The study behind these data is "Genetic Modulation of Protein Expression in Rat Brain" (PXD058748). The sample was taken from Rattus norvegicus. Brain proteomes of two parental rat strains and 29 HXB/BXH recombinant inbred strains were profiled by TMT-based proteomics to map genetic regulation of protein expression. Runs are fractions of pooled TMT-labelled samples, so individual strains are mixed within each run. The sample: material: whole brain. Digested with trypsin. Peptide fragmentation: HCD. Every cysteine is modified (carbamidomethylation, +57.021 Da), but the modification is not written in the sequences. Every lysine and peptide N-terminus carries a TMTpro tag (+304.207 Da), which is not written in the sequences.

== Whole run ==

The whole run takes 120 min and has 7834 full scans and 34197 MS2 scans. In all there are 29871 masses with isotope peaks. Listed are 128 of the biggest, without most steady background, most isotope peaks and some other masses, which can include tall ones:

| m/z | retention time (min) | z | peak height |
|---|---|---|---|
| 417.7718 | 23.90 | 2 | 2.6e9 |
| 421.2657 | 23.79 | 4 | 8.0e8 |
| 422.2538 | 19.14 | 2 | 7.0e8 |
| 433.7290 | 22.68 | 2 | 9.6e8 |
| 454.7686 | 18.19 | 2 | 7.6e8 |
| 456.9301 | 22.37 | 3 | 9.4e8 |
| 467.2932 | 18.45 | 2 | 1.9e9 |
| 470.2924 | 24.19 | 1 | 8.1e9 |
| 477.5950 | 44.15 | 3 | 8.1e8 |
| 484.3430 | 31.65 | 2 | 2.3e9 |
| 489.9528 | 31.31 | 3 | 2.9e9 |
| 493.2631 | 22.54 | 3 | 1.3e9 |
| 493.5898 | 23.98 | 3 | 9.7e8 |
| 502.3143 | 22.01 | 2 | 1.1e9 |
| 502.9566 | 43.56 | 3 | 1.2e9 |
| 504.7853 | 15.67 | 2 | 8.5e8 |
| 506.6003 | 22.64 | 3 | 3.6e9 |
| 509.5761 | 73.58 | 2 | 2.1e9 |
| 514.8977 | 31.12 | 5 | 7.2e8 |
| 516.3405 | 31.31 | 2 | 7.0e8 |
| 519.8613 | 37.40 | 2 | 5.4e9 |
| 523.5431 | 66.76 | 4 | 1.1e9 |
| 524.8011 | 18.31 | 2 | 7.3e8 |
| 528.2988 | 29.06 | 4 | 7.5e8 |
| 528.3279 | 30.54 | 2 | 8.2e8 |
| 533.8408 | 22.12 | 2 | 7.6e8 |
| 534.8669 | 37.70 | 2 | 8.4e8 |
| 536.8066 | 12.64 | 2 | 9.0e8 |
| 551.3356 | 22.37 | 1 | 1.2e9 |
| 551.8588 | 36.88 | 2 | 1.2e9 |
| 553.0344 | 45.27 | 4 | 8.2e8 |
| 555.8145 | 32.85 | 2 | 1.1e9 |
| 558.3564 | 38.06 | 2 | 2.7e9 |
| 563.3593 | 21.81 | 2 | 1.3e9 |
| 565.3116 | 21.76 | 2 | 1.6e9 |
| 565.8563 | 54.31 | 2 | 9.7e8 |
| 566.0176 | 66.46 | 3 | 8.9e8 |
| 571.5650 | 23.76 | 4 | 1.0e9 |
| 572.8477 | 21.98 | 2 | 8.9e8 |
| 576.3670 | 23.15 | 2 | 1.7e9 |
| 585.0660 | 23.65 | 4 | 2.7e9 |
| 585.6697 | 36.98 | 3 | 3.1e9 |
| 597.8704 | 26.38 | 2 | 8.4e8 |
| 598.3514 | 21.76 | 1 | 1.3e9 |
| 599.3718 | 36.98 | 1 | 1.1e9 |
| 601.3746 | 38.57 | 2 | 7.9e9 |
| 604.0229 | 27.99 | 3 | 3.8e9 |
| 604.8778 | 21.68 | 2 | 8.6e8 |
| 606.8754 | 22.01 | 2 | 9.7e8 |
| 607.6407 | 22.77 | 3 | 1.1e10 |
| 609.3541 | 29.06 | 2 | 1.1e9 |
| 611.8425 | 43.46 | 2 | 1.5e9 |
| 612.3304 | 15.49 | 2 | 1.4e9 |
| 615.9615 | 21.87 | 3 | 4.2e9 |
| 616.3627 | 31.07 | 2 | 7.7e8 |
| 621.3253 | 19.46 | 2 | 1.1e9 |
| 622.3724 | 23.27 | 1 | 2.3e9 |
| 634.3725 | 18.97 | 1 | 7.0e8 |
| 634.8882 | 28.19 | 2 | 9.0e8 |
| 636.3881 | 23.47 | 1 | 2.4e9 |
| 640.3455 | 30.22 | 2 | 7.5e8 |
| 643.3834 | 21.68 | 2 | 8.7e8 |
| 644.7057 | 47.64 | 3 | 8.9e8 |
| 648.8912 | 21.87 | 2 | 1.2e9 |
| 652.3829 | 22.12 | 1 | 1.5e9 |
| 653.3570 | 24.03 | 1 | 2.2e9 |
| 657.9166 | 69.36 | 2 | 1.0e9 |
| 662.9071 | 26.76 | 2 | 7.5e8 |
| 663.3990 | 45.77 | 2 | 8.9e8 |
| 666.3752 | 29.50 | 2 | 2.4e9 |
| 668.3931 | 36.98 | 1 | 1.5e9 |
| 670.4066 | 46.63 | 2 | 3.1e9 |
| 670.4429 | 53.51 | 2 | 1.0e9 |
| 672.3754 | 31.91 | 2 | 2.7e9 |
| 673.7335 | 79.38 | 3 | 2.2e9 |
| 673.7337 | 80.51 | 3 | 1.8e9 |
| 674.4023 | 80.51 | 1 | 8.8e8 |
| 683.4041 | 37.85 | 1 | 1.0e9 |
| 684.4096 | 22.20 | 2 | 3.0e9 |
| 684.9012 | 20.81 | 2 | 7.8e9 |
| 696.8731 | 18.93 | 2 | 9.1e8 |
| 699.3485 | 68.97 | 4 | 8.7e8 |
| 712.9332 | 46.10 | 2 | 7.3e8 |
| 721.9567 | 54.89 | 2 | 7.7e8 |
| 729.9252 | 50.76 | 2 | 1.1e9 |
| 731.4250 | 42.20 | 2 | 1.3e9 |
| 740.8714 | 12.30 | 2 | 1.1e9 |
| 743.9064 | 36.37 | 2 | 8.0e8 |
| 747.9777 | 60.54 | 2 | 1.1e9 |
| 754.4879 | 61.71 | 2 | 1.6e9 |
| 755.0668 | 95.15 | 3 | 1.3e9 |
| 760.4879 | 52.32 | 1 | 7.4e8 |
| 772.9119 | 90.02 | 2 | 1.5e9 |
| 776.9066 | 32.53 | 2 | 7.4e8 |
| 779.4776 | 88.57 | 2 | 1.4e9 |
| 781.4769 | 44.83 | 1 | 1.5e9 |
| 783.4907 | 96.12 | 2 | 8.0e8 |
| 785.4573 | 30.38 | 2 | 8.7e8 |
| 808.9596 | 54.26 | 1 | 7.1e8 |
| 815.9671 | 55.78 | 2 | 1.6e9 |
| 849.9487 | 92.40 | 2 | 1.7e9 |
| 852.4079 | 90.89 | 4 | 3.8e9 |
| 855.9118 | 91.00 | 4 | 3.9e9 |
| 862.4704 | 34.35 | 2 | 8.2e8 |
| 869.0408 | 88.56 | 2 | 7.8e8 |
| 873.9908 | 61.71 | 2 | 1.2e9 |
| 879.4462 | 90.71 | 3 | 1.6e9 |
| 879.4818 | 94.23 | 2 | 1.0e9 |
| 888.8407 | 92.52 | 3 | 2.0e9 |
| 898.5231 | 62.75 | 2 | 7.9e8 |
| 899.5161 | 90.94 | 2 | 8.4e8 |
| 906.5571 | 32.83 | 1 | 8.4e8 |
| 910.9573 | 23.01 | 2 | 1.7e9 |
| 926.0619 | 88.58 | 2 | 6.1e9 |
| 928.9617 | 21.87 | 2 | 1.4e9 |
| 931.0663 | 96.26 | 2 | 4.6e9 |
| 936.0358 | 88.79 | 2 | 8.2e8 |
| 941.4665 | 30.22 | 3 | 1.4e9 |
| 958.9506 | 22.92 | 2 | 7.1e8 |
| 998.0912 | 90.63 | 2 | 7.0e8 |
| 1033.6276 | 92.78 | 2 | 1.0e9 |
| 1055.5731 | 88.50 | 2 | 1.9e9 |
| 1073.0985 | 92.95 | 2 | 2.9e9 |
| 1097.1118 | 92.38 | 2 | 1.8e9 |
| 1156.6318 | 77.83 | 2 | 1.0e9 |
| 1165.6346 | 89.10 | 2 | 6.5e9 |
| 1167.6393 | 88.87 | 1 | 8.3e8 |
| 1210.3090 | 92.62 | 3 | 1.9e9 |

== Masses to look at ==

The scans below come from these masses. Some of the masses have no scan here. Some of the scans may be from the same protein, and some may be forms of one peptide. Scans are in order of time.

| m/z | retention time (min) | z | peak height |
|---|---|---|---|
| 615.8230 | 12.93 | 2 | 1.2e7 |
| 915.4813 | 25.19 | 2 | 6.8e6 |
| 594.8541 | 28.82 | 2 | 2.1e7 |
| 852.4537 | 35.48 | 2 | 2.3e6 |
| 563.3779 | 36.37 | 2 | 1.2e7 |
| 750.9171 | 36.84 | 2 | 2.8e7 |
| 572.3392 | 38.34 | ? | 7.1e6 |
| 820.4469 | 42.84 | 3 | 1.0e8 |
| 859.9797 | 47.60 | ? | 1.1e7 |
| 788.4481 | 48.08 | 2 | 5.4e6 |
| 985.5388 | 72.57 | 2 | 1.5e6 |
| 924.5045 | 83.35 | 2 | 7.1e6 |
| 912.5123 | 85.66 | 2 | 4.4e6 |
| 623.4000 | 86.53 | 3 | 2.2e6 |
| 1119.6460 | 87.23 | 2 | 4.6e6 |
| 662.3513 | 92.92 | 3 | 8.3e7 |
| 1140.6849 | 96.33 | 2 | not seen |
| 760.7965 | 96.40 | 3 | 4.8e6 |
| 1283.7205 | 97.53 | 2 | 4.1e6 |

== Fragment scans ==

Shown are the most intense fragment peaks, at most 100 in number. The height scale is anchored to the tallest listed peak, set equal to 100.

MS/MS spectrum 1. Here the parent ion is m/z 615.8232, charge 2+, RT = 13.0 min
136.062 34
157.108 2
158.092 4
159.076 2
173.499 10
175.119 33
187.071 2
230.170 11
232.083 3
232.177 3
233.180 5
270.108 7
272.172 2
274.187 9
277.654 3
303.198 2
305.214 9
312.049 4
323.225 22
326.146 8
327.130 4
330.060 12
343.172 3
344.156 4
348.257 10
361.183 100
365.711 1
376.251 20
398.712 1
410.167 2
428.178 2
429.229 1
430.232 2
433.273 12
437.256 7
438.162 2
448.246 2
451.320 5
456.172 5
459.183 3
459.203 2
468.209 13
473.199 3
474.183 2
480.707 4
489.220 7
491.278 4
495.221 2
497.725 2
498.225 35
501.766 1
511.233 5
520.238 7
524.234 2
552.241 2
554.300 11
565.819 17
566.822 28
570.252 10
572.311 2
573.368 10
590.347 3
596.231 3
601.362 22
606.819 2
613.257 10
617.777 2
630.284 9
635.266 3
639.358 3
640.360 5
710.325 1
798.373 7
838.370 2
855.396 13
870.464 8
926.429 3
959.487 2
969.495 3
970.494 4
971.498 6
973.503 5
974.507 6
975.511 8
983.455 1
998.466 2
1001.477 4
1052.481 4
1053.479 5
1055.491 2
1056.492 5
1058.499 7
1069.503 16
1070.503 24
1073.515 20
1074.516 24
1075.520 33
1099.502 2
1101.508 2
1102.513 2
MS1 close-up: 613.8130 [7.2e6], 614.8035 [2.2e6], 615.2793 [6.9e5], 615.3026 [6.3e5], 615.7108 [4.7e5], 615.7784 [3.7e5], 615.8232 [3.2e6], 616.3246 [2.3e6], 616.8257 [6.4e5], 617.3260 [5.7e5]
Likeliest peptide: AGPAPGDGER
Match confidence: 95%
Fragment matches:
y1-H2O 157.108
y1-NH3 158.092
y1 175.119
internal PGD 270.108
cleaved tag 305.214
internal PGDG 327.130
y3-H2O 343.172
y3-NH3 344.156
a1 348.257
y3 361.183
b1 376.251
b2 433.273
internal PGDGE 456.172
y4-NH3 459.183
internal PAPGDG 495.221
a4 573.368
b4 601.362
precursor-H2O 2+ 606.819
y6-NH3 613.257
y6 630.284
y8 798.373
y9-NH3 838.370
y9 855.396
b7 870.464

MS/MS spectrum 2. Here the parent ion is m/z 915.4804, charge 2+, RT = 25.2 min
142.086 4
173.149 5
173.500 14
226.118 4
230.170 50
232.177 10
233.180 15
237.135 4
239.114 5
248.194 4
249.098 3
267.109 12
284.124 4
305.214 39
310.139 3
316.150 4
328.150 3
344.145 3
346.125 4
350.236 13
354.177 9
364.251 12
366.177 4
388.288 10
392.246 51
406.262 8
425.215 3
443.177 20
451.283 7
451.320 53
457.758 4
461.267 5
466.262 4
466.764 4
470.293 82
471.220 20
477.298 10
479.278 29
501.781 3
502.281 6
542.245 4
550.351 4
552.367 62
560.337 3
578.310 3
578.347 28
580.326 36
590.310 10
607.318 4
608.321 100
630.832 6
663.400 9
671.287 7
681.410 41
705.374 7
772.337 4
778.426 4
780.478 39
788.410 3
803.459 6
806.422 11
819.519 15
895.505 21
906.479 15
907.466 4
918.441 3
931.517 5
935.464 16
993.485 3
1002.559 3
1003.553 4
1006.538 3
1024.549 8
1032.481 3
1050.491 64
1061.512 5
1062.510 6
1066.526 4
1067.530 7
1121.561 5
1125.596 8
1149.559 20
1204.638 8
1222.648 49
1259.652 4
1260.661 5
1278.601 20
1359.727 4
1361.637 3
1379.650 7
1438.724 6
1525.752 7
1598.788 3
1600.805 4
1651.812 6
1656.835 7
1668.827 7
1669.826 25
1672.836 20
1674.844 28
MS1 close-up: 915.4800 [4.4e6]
Likeliest peptide: SSEPTEDVETK
Match confidence: 99%
Fragment matches:
cleaved tag 305.214
internal EPT-H2O 310.139
internal EPT 328.150
internal EDV 344.145
internal TED 346.125
a1 364.251
b1 392.246
internal PTED 443.177
a2 451.283
y1 451.320
b2-H2O 461.267
b2 479.278
internal PTEDV 542.245
y2 552.367
a3 580.326
b3-H2O 590.310
b3 608.321
y3-H2O 663.400
internal PTEDVE 671.287
y3 681.410
b4 705.374
a5 778.426
y4 780.478
b5-H2O 788.410
b5 806.422
y5 895.505
precursor-H2O 2+ 906.479
a6 907.466
b6 935.464
y6-H2O 1006.538
y6 1024.549
b7-H2O 1032.481
b7 1050.491
a8 1121.561
y7 1125.596
b8 1149.559
y8-H2O 1204.638
y8 1222.648
b9 1278.601
b10-H2O 1361.637
b10 1379.650
y10 1438.724

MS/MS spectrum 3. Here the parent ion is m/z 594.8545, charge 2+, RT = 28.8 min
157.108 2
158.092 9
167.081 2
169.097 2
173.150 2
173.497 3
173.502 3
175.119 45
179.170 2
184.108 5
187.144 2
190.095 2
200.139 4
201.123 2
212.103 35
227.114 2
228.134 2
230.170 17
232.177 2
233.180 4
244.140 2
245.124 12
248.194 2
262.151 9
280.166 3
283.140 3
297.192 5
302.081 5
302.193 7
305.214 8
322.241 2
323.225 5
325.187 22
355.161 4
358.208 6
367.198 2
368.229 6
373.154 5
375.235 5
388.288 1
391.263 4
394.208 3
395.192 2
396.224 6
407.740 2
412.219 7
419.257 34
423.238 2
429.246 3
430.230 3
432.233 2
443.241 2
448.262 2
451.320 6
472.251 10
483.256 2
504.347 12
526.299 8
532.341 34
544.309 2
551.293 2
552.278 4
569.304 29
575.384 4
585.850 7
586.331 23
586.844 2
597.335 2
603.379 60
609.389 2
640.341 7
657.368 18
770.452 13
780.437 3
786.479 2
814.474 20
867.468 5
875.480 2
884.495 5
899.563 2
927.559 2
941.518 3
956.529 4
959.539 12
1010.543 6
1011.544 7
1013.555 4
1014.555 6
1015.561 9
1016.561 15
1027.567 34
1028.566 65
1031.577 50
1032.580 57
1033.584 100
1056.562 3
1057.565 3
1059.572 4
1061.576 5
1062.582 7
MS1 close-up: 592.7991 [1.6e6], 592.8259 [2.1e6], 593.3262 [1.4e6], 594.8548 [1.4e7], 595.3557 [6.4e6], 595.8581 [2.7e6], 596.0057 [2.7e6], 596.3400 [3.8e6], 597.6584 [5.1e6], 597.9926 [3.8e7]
Likeliest peptide: NIAPNISR
Match confidence: 99%
Fragment matches:
y1-H2O 157.108
y1-NH3 158.092
y1 175.119
y2-H2O 244.140
y2-NH3 245.124
y2 262.151
internal APN 283.140
cleaved tag 305.214
internal PNI 325.187
y3-NH3 358.208
y3 375.235
a1 391.263
internal IAPN 396.224
internal PNIS 412.219
b1 419.257
y4-NH3 472.251
a2 504.347
b2 532.341
y5-NH3 569.304
a3 575.384
precursor-H2O 2+ 585.850
y5 586.331
b3 603.379
y6-NH3 640.341
y6 657.368
y7 770.452
a5 786.479
b5 814.474
a6 899.563
b6 927.559

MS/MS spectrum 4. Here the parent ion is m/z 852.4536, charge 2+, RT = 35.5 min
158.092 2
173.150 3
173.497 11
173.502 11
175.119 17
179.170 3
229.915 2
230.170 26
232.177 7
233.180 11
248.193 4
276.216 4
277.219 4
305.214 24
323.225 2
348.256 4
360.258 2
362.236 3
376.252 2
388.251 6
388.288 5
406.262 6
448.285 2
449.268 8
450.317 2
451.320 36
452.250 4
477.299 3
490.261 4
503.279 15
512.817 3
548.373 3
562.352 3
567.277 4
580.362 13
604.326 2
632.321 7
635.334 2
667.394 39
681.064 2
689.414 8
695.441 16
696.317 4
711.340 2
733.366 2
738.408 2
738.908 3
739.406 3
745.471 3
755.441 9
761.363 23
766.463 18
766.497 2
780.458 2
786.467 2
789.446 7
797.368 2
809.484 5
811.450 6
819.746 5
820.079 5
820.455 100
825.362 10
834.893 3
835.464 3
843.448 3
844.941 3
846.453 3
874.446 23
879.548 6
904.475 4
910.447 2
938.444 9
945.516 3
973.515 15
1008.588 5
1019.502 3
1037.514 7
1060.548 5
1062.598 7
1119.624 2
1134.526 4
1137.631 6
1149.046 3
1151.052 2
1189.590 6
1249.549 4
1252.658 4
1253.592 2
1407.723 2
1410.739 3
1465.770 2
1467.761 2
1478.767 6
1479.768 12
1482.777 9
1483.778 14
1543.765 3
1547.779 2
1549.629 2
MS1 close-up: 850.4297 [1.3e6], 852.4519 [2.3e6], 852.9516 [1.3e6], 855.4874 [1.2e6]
Likeliest peptide: M[+15.9949]DEEIVSEK
Match confidence: 99%
Fragment matches:
cleaved tag 305.214
y1 451.320
b1 452.250
b2-CH4SO 503.279
y2-H2O 562.352
b2 567.277
y2 580.362
b3-CH4SO 632.321
y3 667.394
b3 696.317
b4-CH4SO 761.363
y4 766.463
a4 797.368
precursor-CH4SO 2+ 820.455
b4 825.362
precursor-H2O 2+ 843.448
b5-CH4SO 874.446
y5 879.548
a5 910.447
b5 938.444
b6-CH4SO 973.515
y6 1008.588
b6-H2O 1019.502
b6 1037.514
b7-CH4SO 1060.548
y7-H2O 1119.624
y7 1137.631
b8-CH4SO 1189.590
y8 1252.658
b8 1253.592

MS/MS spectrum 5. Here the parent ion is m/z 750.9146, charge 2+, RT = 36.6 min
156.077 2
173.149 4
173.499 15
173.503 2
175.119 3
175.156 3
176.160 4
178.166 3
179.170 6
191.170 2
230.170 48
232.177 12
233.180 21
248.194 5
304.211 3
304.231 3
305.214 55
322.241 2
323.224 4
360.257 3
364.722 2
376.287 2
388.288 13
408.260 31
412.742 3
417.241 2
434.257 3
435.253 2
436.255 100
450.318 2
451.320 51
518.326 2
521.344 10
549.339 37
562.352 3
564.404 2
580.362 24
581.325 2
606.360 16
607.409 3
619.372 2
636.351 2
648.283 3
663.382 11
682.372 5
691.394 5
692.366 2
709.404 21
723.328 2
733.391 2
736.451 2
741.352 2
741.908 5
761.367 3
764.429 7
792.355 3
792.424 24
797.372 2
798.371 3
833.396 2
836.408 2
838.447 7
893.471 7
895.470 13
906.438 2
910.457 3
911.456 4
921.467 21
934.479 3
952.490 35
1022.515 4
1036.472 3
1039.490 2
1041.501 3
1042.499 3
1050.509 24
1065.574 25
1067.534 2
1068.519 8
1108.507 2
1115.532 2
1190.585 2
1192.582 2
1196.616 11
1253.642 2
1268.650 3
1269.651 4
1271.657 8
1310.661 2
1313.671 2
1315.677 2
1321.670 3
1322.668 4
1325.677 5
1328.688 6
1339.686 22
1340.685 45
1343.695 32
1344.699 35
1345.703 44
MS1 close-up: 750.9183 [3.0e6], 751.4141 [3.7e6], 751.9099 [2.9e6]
Likeliest peptide: MLGGEEEK
Match confidence: 99%
Fragment matches:
cleaved tag 305.214
a1 408.260
b1 436.255
y1 451.320
a2 521.344
b2 549.339
y2-H2O 562.352
y2 580.362
b3 606.360
b4 663.382
y3-H2O 691.394
y3 709.404
precursor-H2O 2+ 741.908
a5 764.429
b5 792.424
y4 838.447
a6 893.471
y5 895.470
b6 921.467
y6-H2O 934.479
y6 952.490
a7 1022.515
b7 1050.509
y7 1065.574

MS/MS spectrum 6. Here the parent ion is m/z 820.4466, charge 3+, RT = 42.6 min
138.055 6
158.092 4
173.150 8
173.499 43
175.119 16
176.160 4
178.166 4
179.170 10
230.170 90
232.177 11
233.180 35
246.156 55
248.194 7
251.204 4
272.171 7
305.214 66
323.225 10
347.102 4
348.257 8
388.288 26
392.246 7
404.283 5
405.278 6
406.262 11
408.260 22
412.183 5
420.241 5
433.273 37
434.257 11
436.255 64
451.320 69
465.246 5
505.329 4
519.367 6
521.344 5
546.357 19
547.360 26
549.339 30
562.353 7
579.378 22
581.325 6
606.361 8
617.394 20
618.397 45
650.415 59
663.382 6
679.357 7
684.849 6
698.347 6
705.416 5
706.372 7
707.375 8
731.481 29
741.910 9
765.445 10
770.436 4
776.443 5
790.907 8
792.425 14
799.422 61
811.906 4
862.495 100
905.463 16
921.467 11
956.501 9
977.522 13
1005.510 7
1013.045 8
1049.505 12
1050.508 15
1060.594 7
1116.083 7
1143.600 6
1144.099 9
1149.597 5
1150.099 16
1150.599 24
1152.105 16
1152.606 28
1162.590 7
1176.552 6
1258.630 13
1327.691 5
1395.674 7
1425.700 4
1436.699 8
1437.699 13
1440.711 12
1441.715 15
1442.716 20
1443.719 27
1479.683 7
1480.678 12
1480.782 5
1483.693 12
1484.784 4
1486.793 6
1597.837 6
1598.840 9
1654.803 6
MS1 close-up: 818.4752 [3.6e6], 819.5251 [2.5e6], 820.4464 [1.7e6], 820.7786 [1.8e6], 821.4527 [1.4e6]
Compared with scan 5, this peptide measures about 958.50 Da heavier. The peaks in common include scan 5's b1, b2, b3, b4, b5, b6, b7 and y1.
Likeliest peptide: MLGGEEEKDPDAQK
Match confidence: 99%
Fragment matches:
cleaved tag 305.214
a1 408.260
internal PDAQ 412.183
b1 436.255
y1 451.320
a2 521.344
b2 549.339
y2-NH3 562.353
y2 579.378
b3 606.361
y3 650.415
b4 663.382
y7 2+ 705.416
b8 2+ 741.910
y4 765.445
b9-NH3 2+ 790.907
b5 792.425
b9 2+ 799.422
y5 862.495
b11 2+ 905.463
b6 921.467
y6 977.522
b7 1050.508
b9 1597.837
b9 iso1 1598.840

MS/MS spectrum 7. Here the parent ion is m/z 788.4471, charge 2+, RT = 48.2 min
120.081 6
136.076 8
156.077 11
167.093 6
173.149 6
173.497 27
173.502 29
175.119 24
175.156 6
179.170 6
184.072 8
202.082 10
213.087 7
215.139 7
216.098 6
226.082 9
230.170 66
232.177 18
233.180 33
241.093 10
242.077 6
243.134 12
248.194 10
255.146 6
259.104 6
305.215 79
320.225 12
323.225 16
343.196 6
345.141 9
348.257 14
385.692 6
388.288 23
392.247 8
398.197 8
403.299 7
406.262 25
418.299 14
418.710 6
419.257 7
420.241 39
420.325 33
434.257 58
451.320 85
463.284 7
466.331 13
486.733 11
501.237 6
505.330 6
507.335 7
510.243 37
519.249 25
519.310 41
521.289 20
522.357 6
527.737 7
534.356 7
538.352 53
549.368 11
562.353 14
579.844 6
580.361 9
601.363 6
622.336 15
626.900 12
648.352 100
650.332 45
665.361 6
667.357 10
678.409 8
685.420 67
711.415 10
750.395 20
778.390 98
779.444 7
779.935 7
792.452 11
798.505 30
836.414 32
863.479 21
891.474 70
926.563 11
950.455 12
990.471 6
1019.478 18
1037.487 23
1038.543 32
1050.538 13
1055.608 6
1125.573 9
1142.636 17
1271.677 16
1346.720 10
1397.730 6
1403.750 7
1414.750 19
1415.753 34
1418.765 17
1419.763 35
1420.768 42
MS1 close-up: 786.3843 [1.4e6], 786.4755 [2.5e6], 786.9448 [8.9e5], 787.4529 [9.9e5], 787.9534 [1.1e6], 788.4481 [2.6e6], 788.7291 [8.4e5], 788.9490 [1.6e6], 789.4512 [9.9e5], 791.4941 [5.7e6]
Likeliest peptide: ESEQIFSK
Match confidence: 99%
Fragment matches:
immonium F 120.081
cleaved tag 305.215
internal SEQ 345.141
a1 406.262
b1 434.257
y1 451.320
b2 521.289
y2 538.352
a3 622.336
b3 650.332
y3 685.420
a4 750.395
b4 778.390
precursor-H2O 2+ 779.444
precursor-NH3 2+ 779.935
y4 798.505
a5 863.479
b5 891.474
y5 926.563
b6 1038.543
y6 1055.608
b7 1125.573
y7 1142.636

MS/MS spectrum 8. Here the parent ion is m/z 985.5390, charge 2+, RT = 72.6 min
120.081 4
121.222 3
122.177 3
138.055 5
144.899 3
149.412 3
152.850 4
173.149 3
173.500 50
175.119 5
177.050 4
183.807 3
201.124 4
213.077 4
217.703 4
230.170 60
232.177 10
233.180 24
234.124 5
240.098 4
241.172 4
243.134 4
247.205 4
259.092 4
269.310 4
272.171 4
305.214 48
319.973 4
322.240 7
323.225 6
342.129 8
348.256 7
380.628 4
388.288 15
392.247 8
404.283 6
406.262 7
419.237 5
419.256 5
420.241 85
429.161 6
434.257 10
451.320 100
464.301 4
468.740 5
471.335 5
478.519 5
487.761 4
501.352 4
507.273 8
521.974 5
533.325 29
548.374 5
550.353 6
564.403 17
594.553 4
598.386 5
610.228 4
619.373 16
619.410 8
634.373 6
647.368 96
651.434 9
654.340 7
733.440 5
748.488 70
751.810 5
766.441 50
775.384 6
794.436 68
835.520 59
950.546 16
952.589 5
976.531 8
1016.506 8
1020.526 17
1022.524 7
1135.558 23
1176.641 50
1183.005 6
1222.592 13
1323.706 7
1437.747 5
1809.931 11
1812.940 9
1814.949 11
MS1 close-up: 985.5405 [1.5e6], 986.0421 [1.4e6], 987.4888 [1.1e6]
Likeliest peptide: DLNFPEDSPSLK
Match confidence: 99%
Fragment matches:
immonium F 120.081
internal SL 201.124
cleaved tag 305.214
internal PED 342.129
a1 392.247
b1 420.241
internal PEDS 429.161
y1 451.320
b2 533.325
y2 564.403
a3 619.373
b3 647.368
y3 651.434
y4 748.488
a4 766.441
b4 794.436
y5 835.520
y6 950.546
precursor-H2O 2+ 976.531
b6 1020.526
b7 1135.558
y8 1176.641
b8 1222.592
y9 1323.706
y10 1437.747

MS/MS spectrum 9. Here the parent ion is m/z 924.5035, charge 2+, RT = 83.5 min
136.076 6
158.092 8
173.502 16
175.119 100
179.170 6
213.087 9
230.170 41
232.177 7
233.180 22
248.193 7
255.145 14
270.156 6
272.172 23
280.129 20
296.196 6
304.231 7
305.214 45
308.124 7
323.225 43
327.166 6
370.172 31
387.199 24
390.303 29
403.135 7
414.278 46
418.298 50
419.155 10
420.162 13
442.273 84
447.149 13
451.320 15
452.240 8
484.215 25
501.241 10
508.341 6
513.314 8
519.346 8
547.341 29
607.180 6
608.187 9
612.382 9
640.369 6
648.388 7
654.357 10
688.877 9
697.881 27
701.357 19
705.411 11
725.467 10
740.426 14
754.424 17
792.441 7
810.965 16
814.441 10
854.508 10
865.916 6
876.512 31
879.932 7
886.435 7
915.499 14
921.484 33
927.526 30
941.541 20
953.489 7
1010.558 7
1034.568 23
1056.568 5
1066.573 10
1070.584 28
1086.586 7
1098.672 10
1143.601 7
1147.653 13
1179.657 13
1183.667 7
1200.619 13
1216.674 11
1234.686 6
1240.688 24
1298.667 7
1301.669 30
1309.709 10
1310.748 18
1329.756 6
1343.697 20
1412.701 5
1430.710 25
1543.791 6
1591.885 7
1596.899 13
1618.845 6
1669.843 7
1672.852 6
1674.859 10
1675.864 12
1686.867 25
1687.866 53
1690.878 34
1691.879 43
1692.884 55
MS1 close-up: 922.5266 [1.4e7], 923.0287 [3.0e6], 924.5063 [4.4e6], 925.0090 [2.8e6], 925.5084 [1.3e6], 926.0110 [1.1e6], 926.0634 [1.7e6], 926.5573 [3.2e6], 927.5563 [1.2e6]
Likeliest peptide: LETGSELLSLNPDR
Match confidence: 99%
Fragment matches:
y1-NH3 158.092
y1 175.119
cleaved tag 305.214
y3-NH3 370.172
y3 387.199
a1 390.303
b1 418.298
y4-NH3 484.215
y4 501.241
a2 519.346
b2 547.341
b3 648.388
y6 701.357
b4 705.411
b5 792.441
y7 814.441
precursor-H2O 2+ 915.499
b6 921.484
y8 927.526
b7 1034.568
y9 1056.568
y10 1143.601
b8 1147.653
y11 1200.619
b9-H2O 1216.674
b9 1234.686
y12 1301.669
b10-H2O 1329.756
y13-H2O 1412.701
y13 1430.710

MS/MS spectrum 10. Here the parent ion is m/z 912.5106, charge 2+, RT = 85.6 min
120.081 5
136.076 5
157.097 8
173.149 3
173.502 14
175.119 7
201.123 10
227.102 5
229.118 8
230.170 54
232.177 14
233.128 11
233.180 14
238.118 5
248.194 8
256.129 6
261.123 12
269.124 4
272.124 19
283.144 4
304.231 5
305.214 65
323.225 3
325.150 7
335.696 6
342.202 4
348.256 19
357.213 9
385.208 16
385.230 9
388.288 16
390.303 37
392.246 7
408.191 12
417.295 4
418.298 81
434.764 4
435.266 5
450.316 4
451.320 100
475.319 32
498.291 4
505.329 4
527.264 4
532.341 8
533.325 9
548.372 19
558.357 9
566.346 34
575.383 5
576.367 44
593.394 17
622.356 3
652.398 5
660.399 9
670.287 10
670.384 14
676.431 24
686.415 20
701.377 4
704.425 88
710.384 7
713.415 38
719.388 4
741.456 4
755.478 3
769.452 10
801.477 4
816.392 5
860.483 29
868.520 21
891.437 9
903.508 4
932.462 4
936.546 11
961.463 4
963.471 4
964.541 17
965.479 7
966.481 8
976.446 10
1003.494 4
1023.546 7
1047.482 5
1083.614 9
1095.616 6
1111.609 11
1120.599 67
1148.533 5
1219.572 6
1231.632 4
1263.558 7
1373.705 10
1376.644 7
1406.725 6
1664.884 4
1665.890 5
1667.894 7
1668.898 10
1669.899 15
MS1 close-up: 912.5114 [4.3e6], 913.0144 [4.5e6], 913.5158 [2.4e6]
Likeliest peptide: LGTQPYFFDK
Match confidence: 99%
Fragment matches:
immonium F 120.081
immonium Y 136.076
internal PY-CO 233.128
internal PY 261.123
cleaved tag 305.214
a1 390.303
internal PYF 408.191
b1 418.298
y1 451.320
b2 475.319
a3 548.372
b3-H2O 558.357
y2 566.346
b3 576.367
internal PYFFD 670.287
a4 676.431
b4-H2O 686.415
b4 704.425
y3 713.415
b5 801.477
y4 860.483
precursor-H2O 2+ 903.508
a6 936.546
b6 964.541
y5 1023.546
a7 1083.614
b7 1111.609
y6 1120.599
y7-NH3 1231.632
b9 1373.705
y9 1406.725

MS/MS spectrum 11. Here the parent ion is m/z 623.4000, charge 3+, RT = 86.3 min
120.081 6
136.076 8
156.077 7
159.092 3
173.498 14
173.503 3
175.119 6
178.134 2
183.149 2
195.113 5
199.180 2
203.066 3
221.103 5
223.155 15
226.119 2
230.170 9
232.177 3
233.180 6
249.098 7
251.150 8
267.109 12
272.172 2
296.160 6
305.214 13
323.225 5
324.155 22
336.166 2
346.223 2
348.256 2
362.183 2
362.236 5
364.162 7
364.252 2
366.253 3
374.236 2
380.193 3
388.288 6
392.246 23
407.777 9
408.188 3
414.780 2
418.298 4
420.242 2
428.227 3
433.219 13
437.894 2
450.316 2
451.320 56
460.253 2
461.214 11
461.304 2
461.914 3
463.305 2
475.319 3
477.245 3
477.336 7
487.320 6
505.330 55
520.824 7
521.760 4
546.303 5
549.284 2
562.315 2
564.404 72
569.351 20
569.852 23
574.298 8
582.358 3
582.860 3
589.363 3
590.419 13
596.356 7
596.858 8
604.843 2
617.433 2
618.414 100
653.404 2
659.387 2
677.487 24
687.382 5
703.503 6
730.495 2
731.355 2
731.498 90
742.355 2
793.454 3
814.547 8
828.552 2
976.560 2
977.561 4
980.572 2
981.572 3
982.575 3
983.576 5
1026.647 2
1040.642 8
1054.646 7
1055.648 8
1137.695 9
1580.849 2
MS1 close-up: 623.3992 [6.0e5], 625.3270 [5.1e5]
Likeliest peptide: SLILPPEHILK
Match confidence: 99%
Fragment matches:
internal PP 195.113
internal HI-CO 223.155
internal EH-H2O 249.098
internal HI 251.150
internal EH 267.109
cleaved tag 305.214
internal PPE 324.155
internal EHI-H2O 362.183
internal PEH 364.162
a1 364.252
internal EHI 380.193
b1 392.246
y4 2+ 407.777
y1 451.320
internal PPEH 461.214
internal PEHI 477.245
a2 477.336
b2-H2O 487.320
b2 505.330
y6 2+ 520.824
y2 564.404
y7 2+ 569.351
y7 2+ iso1 569.852
internal PPEHI 574.298
a3 590.419
b8 2+ 596.356
b8 2+ iso1 596.858
b3 618.414
y3 677.487
internal PPEHIL 687.382
a4 703.503
b4 731.498
y4 814.547
b5 828.552
a7 1026.647
y6 1040.642
b7 1054.646
b7 iso1 1055.648
y7 1137.695

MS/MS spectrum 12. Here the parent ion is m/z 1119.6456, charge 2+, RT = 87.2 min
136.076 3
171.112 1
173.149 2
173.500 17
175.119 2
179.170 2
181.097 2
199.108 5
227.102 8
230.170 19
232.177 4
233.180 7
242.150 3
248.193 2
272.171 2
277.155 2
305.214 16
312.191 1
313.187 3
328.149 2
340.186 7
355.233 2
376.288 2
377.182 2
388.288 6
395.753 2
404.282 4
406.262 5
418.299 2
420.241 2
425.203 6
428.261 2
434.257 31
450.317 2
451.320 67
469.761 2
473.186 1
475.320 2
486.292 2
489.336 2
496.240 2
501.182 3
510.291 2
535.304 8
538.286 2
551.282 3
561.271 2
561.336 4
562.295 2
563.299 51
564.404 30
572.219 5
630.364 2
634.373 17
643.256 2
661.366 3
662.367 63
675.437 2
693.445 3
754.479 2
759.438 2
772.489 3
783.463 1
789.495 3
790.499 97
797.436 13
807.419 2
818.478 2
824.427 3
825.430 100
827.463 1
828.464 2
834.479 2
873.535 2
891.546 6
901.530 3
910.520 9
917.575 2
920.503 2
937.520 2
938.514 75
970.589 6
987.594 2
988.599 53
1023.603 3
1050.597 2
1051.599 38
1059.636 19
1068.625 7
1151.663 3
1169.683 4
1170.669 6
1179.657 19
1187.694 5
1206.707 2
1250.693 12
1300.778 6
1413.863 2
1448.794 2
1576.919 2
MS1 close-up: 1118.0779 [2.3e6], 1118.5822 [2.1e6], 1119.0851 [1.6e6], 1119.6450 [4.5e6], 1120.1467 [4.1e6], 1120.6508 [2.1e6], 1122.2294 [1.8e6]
Likeliest peptide: EEVYIIQAPTPEIK
Match confidence: 99%
Fragment matches:
immonium Y 136.076
internal PT-CO 171.112
internal PT-H2O 181.097
internal PT 199.108
internal PE 227.102
internal IQ 242.150
internal YI 277.155
cleaved tag 305.214
internal IQA 313.187
internal TPE 328.149
internal PEI 340.186
internal IIQ 355.233
a1 406.262
internal PTPE 425.203
b1 434.257
y1 451.320
a2 535.304
internal PTPEI 538.286
b2 563.299
y2 564.404
a3 634.373
b3 662.367
y3-H2O 675.437
y3 693.445
y4-H2O 772.489
y4 790.499
a4 797.436
b4-H2O 807.419
b4 825.430
y5-H2O 873.535
y5 891.546
a5 910.520
b5-H2O 920.503
b5 938.514
y6-H2O 970.589
y6 988.599
a6 1023.603
b6 1051.599
y7 1059.636
a7 1151.663
y8-H2O 1169.683
y8-NH3 1170.669
b7 1179.657
y8 1187.694
b8 1250.693
y9 1300.778
y10 1413.863
b10 1448.794
y11 1576.919

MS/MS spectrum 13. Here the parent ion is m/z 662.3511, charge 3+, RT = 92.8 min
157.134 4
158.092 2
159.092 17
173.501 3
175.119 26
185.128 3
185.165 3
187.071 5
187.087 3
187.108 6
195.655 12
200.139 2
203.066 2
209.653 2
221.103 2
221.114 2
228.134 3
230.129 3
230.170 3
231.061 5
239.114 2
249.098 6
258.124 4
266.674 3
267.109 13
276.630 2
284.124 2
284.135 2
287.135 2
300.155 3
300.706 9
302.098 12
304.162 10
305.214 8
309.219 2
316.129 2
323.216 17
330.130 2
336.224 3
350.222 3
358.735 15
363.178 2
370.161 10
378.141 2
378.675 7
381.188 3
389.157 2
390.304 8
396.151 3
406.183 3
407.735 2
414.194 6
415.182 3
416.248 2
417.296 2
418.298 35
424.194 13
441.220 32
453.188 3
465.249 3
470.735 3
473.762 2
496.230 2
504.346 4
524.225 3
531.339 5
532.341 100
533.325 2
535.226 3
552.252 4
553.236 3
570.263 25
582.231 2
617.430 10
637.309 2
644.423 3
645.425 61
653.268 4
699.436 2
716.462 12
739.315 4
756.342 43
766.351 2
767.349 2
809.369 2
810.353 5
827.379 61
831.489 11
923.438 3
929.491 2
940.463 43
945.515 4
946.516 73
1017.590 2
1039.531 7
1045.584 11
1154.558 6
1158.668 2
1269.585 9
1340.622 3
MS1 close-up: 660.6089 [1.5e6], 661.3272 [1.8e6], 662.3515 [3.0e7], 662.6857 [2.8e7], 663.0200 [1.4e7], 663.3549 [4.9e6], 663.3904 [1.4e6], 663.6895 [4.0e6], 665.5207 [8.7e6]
Likeliest peptide: INLADDVLAWEHER
Match confidence: 99%
Fragment matches:
internal LA-CO 157.134
y1-NH3 158.092
immonium W 159.092
y1 175.119
internal LA 185.128
internal AD 187.071
internal NL-CO 200.139
internal DD-CO 203.066
y3 2+ 221.114
internal NL 228.134
internal AW-CO 230.129
internal DD 231.061
internal EH-CO 239.114
internal EH-H2O 249.098
internal AW 258.124
internal EH 267.109
y4-H2O 2+ 276.630
y2-NH3 287.135
internal LAD 300.155
internal ADD 302.098
y2 304.162
cleaved tag 305.214
internal WE 316.129
internal DDV 330.130
y5-NH3 2+ 370.161
internal EHE-H2O 378.141
y5 2+ 378.675
a1 390.304
internal EHE 396.151
y6 2+ 414.194
internal LADD 415.182
b1 418.298
y3-NH3 424.194
y3 441.220
internal WEH 453.188
y7 2+ 470.735
a2 504.346
internal AWEH 524.225
b2 532.341
y4-H2O 552.252
y4-NH3 553.236
y4 570.263
internal WEHE 582.231
a3 617.430
b3 645.425
b4-NH3 699.436
b4 716.462
y5-NH3 739.315
y5 756.342
y6-H2O 809.369
y6-NH3 810.353
y6 827.379
b5 831.489
y7-NH3 923.438
b6-NH3 929.491
y7 940.463
b6 946.516
a7 1017.590
y8 1039.531
b7 1045.584
y9 1154.558
b8 1158.668
y10 1269.585
y11 1340.622

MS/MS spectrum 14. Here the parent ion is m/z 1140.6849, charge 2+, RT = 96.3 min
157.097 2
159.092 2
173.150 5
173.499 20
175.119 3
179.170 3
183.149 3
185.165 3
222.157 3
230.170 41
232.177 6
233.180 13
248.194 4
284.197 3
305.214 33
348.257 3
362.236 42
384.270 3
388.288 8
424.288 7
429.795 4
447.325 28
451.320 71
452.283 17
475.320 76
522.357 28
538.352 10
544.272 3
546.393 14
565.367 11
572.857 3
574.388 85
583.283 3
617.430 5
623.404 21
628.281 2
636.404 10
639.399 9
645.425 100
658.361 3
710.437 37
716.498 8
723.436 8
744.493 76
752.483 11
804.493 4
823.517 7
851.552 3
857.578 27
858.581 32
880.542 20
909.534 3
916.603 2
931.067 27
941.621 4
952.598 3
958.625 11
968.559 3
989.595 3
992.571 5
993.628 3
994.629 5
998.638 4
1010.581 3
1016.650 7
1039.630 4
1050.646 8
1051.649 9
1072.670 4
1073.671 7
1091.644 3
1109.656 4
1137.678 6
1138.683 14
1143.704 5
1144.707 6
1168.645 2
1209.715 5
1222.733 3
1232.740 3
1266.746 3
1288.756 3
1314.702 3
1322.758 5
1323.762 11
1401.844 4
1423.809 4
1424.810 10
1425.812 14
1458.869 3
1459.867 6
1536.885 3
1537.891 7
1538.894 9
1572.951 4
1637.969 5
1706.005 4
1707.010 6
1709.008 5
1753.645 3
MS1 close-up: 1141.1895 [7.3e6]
Likeliest peptide: GLVAVITGGASGLGLSTAK
Match confidence: 90%
Fragment matches:
internal LVA 284.197
cleaved tag 305.214
b1 362.236
a2 447.325
y1 451.320
b2 475.320
y2 522.357
a3 546.393
b3 574.388
a4 617.430
y3 623.404
b4 645.425
y4 710.437
a5 716.498
b5 744.493
y5 823.517
b6 857.578
y6 880.542
b7 958.625
y7 993.628
y8 1050.646
y8 iso1 1051.649
b9 1072.670
y9 1137.678
b10 1143.704
b10 iso1 1144.707
y12 1322.758
y13 1423.809
y14 1536.885
y16 1707.010

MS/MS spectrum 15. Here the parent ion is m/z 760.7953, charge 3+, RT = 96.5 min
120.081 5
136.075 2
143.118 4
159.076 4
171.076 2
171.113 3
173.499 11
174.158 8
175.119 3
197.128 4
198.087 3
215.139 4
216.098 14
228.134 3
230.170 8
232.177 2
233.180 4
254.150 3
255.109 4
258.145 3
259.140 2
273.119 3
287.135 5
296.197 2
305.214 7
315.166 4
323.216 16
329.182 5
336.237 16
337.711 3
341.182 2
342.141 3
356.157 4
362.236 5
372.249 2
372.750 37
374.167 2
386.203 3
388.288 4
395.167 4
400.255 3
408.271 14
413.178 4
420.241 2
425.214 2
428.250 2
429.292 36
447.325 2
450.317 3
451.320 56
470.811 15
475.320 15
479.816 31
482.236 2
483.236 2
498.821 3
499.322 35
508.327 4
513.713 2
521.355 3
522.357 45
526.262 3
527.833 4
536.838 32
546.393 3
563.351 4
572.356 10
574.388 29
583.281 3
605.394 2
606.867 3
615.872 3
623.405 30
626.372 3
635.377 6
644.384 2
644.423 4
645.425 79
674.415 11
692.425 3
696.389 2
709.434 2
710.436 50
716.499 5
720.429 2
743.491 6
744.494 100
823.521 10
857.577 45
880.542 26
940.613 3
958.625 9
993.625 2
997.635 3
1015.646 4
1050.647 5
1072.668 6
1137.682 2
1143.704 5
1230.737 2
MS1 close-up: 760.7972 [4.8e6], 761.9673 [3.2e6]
The same neutral mass as scan 14, at another charge and at about the same time. Shared peaks include that scan's y2, y3, y4, y5, y6, y7, y8 and y9.
Likeliest peptide: GLVAVITGGASGLGLSTAK
Match confidence: 99%
Fragment matches:
internal VA-CO 143.118
internal TG 159.076
internal VA 171.113
internal IT-H2O 197.128
internal TGG-H2O 198.087
internal IT 215.139
internal TGG 216.098
internal GLG 228.134
internal SGL 258.145
internal GGAS 273.119
internal TGGA 287.135
cleaved tag 305.214
internal SGLG 315.166
internal ITGG 329.182
b1 362.236
a2 447.325
y1 451.320
b2 475.320
y2 522.357
a3 546.393
b3 574.388
y3-H2O 605.394
y3 623.405
b4 645.425
y4-H2O 692.425
y4 710.436
a5 716.499
b5 744.494
y5 823.521
b6 857.577
y6 880.542
b7-H2O 940.613
b7 958.625
y7 993.625
b8-H2O 997.635
b8 1015.646
y8 1050.647
b9 1072.668
y9 1137.682
b10 1143.704
b11 1230.737

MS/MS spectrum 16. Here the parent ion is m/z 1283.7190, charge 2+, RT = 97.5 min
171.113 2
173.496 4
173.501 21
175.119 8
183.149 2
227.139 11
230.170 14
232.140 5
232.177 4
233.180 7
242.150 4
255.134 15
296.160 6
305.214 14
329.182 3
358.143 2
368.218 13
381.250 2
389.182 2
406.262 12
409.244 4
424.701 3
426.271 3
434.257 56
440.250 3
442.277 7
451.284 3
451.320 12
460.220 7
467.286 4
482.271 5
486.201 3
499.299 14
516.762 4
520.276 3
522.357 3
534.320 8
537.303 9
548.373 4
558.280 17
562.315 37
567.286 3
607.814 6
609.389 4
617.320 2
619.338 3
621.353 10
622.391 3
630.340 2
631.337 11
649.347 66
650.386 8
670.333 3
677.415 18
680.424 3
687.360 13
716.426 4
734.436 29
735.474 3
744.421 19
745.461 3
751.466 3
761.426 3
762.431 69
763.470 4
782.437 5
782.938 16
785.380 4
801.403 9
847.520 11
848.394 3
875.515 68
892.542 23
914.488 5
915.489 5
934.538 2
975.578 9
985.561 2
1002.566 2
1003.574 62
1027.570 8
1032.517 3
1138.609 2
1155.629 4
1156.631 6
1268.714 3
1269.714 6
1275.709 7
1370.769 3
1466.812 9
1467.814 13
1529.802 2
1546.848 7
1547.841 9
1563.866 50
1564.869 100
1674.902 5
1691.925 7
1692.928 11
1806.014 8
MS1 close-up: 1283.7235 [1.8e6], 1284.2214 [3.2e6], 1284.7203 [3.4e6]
Likeliest peptide: EQSLLQPPTLQLLNGMGPLGR
Match confidence: 99%
Fragment matches:
internal LG 171.113
y1 175.119
y2 232.140
internal LQ 242.150
internal PPT 296.160
cleaved tag 305.214
internal QSL 329.182
a1 406.262
internal PPTL 409.244
b1 434.257
internal PTLQ 440.250
y4 442.277
y5-NH3 482.271
y5 499.299
a2 534.320
internal PPTLQ 537.303
b2 562.315
a3 621.353
y6 630.340
b3-H2O 631.337
b3 649.347
internal PPTLQL 650.386
y7-NH3 670.333
y7 687.360
a4 734.436
b4-H2O 744.421
b4 762.431
y15 2+ 782.437
y8 801.403
a5 847.520
b5 875.515
y9 914.488
y9 iso1 915.489
a6 975.578
b6-H2O 985.561
b6 1003.574
y10 1027.570
y11-NH3 1138.609
y11 1155.629
y12 1268.714
y14 1466.812
y14 iso1 1467.814
y15-NH3 1546.848
y15-NH3 iso1 1547.841
y15 1563.866
y16-NH3 1674.902
y16 1691.925
y16 iso1 1692.928

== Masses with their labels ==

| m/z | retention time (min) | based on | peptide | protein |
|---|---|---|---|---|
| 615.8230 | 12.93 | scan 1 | AGPAPGDGER | Srrt |
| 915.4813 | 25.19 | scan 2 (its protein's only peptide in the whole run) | SSEPTEDVETK | Ttgn1 (rests on one peptide) |
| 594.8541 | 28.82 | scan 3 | NIAPNISR | Srrt |
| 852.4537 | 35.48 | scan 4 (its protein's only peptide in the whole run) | M[+15.9949]DEEIVSEK | Slc9a6 (rests on one peptide) |
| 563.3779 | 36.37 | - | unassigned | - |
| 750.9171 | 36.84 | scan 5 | MLGGEEEK | Cplx2 |
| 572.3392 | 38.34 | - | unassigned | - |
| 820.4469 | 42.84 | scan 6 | MLGGEEEKDPDAQK | Cplx2 |
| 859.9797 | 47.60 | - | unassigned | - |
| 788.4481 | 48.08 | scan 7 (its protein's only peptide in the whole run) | ESEQIFSK | Ccser2 (rests on one peptide) |
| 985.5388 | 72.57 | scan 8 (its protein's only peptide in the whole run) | DLNFPEDSPSLK | Sik2 (rests on one peptide) |
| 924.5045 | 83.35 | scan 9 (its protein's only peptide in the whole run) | LETGSELLSLNPDR | Ccdc186 (rests on one peptide) |
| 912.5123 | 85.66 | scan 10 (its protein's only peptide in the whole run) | LGTQPYFFDK | Mtx2 (rests on one peptide) |
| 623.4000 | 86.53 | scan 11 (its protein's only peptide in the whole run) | SLILPPEHILK | St7 (or a close relative) (rests on one peptide) |
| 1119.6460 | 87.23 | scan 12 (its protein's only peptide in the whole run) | EEVYIIQAPTPEIK | Mcf2l (rests on one peptide) |
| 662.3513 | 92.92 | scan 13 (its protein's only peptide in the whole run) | INLADDVLAWEHER | Ncln (rests on one peptide) |
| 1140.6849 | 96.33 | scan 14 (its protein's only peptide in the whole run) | GLVAVITGGASGLGLSTAK | Hsd17b10 (rests on one peptide) |
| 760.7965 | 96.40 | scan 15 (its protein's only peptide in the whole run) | GLVAVITGGASGLGLSTAK | Hsd17b10 (rests on one peptide) |
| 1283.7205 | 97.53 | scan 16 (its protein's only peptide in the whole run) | EQSLLQPPTLQLLNGMGPLGR | Sik3 (rests on one peptide) |

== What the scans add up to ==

- Scans 1 and 3: 2 peptides of Arsenite-resistance protein 2 (Srrt, A0A8I6AM26). These scans cover residues 291-300 and 426-433 of its 874 residues.
- Scans 5 and 6: 2 peptides of Complexin-2 (Cplx2, P84087). These scans cover residues 19-32 of its 134 residues.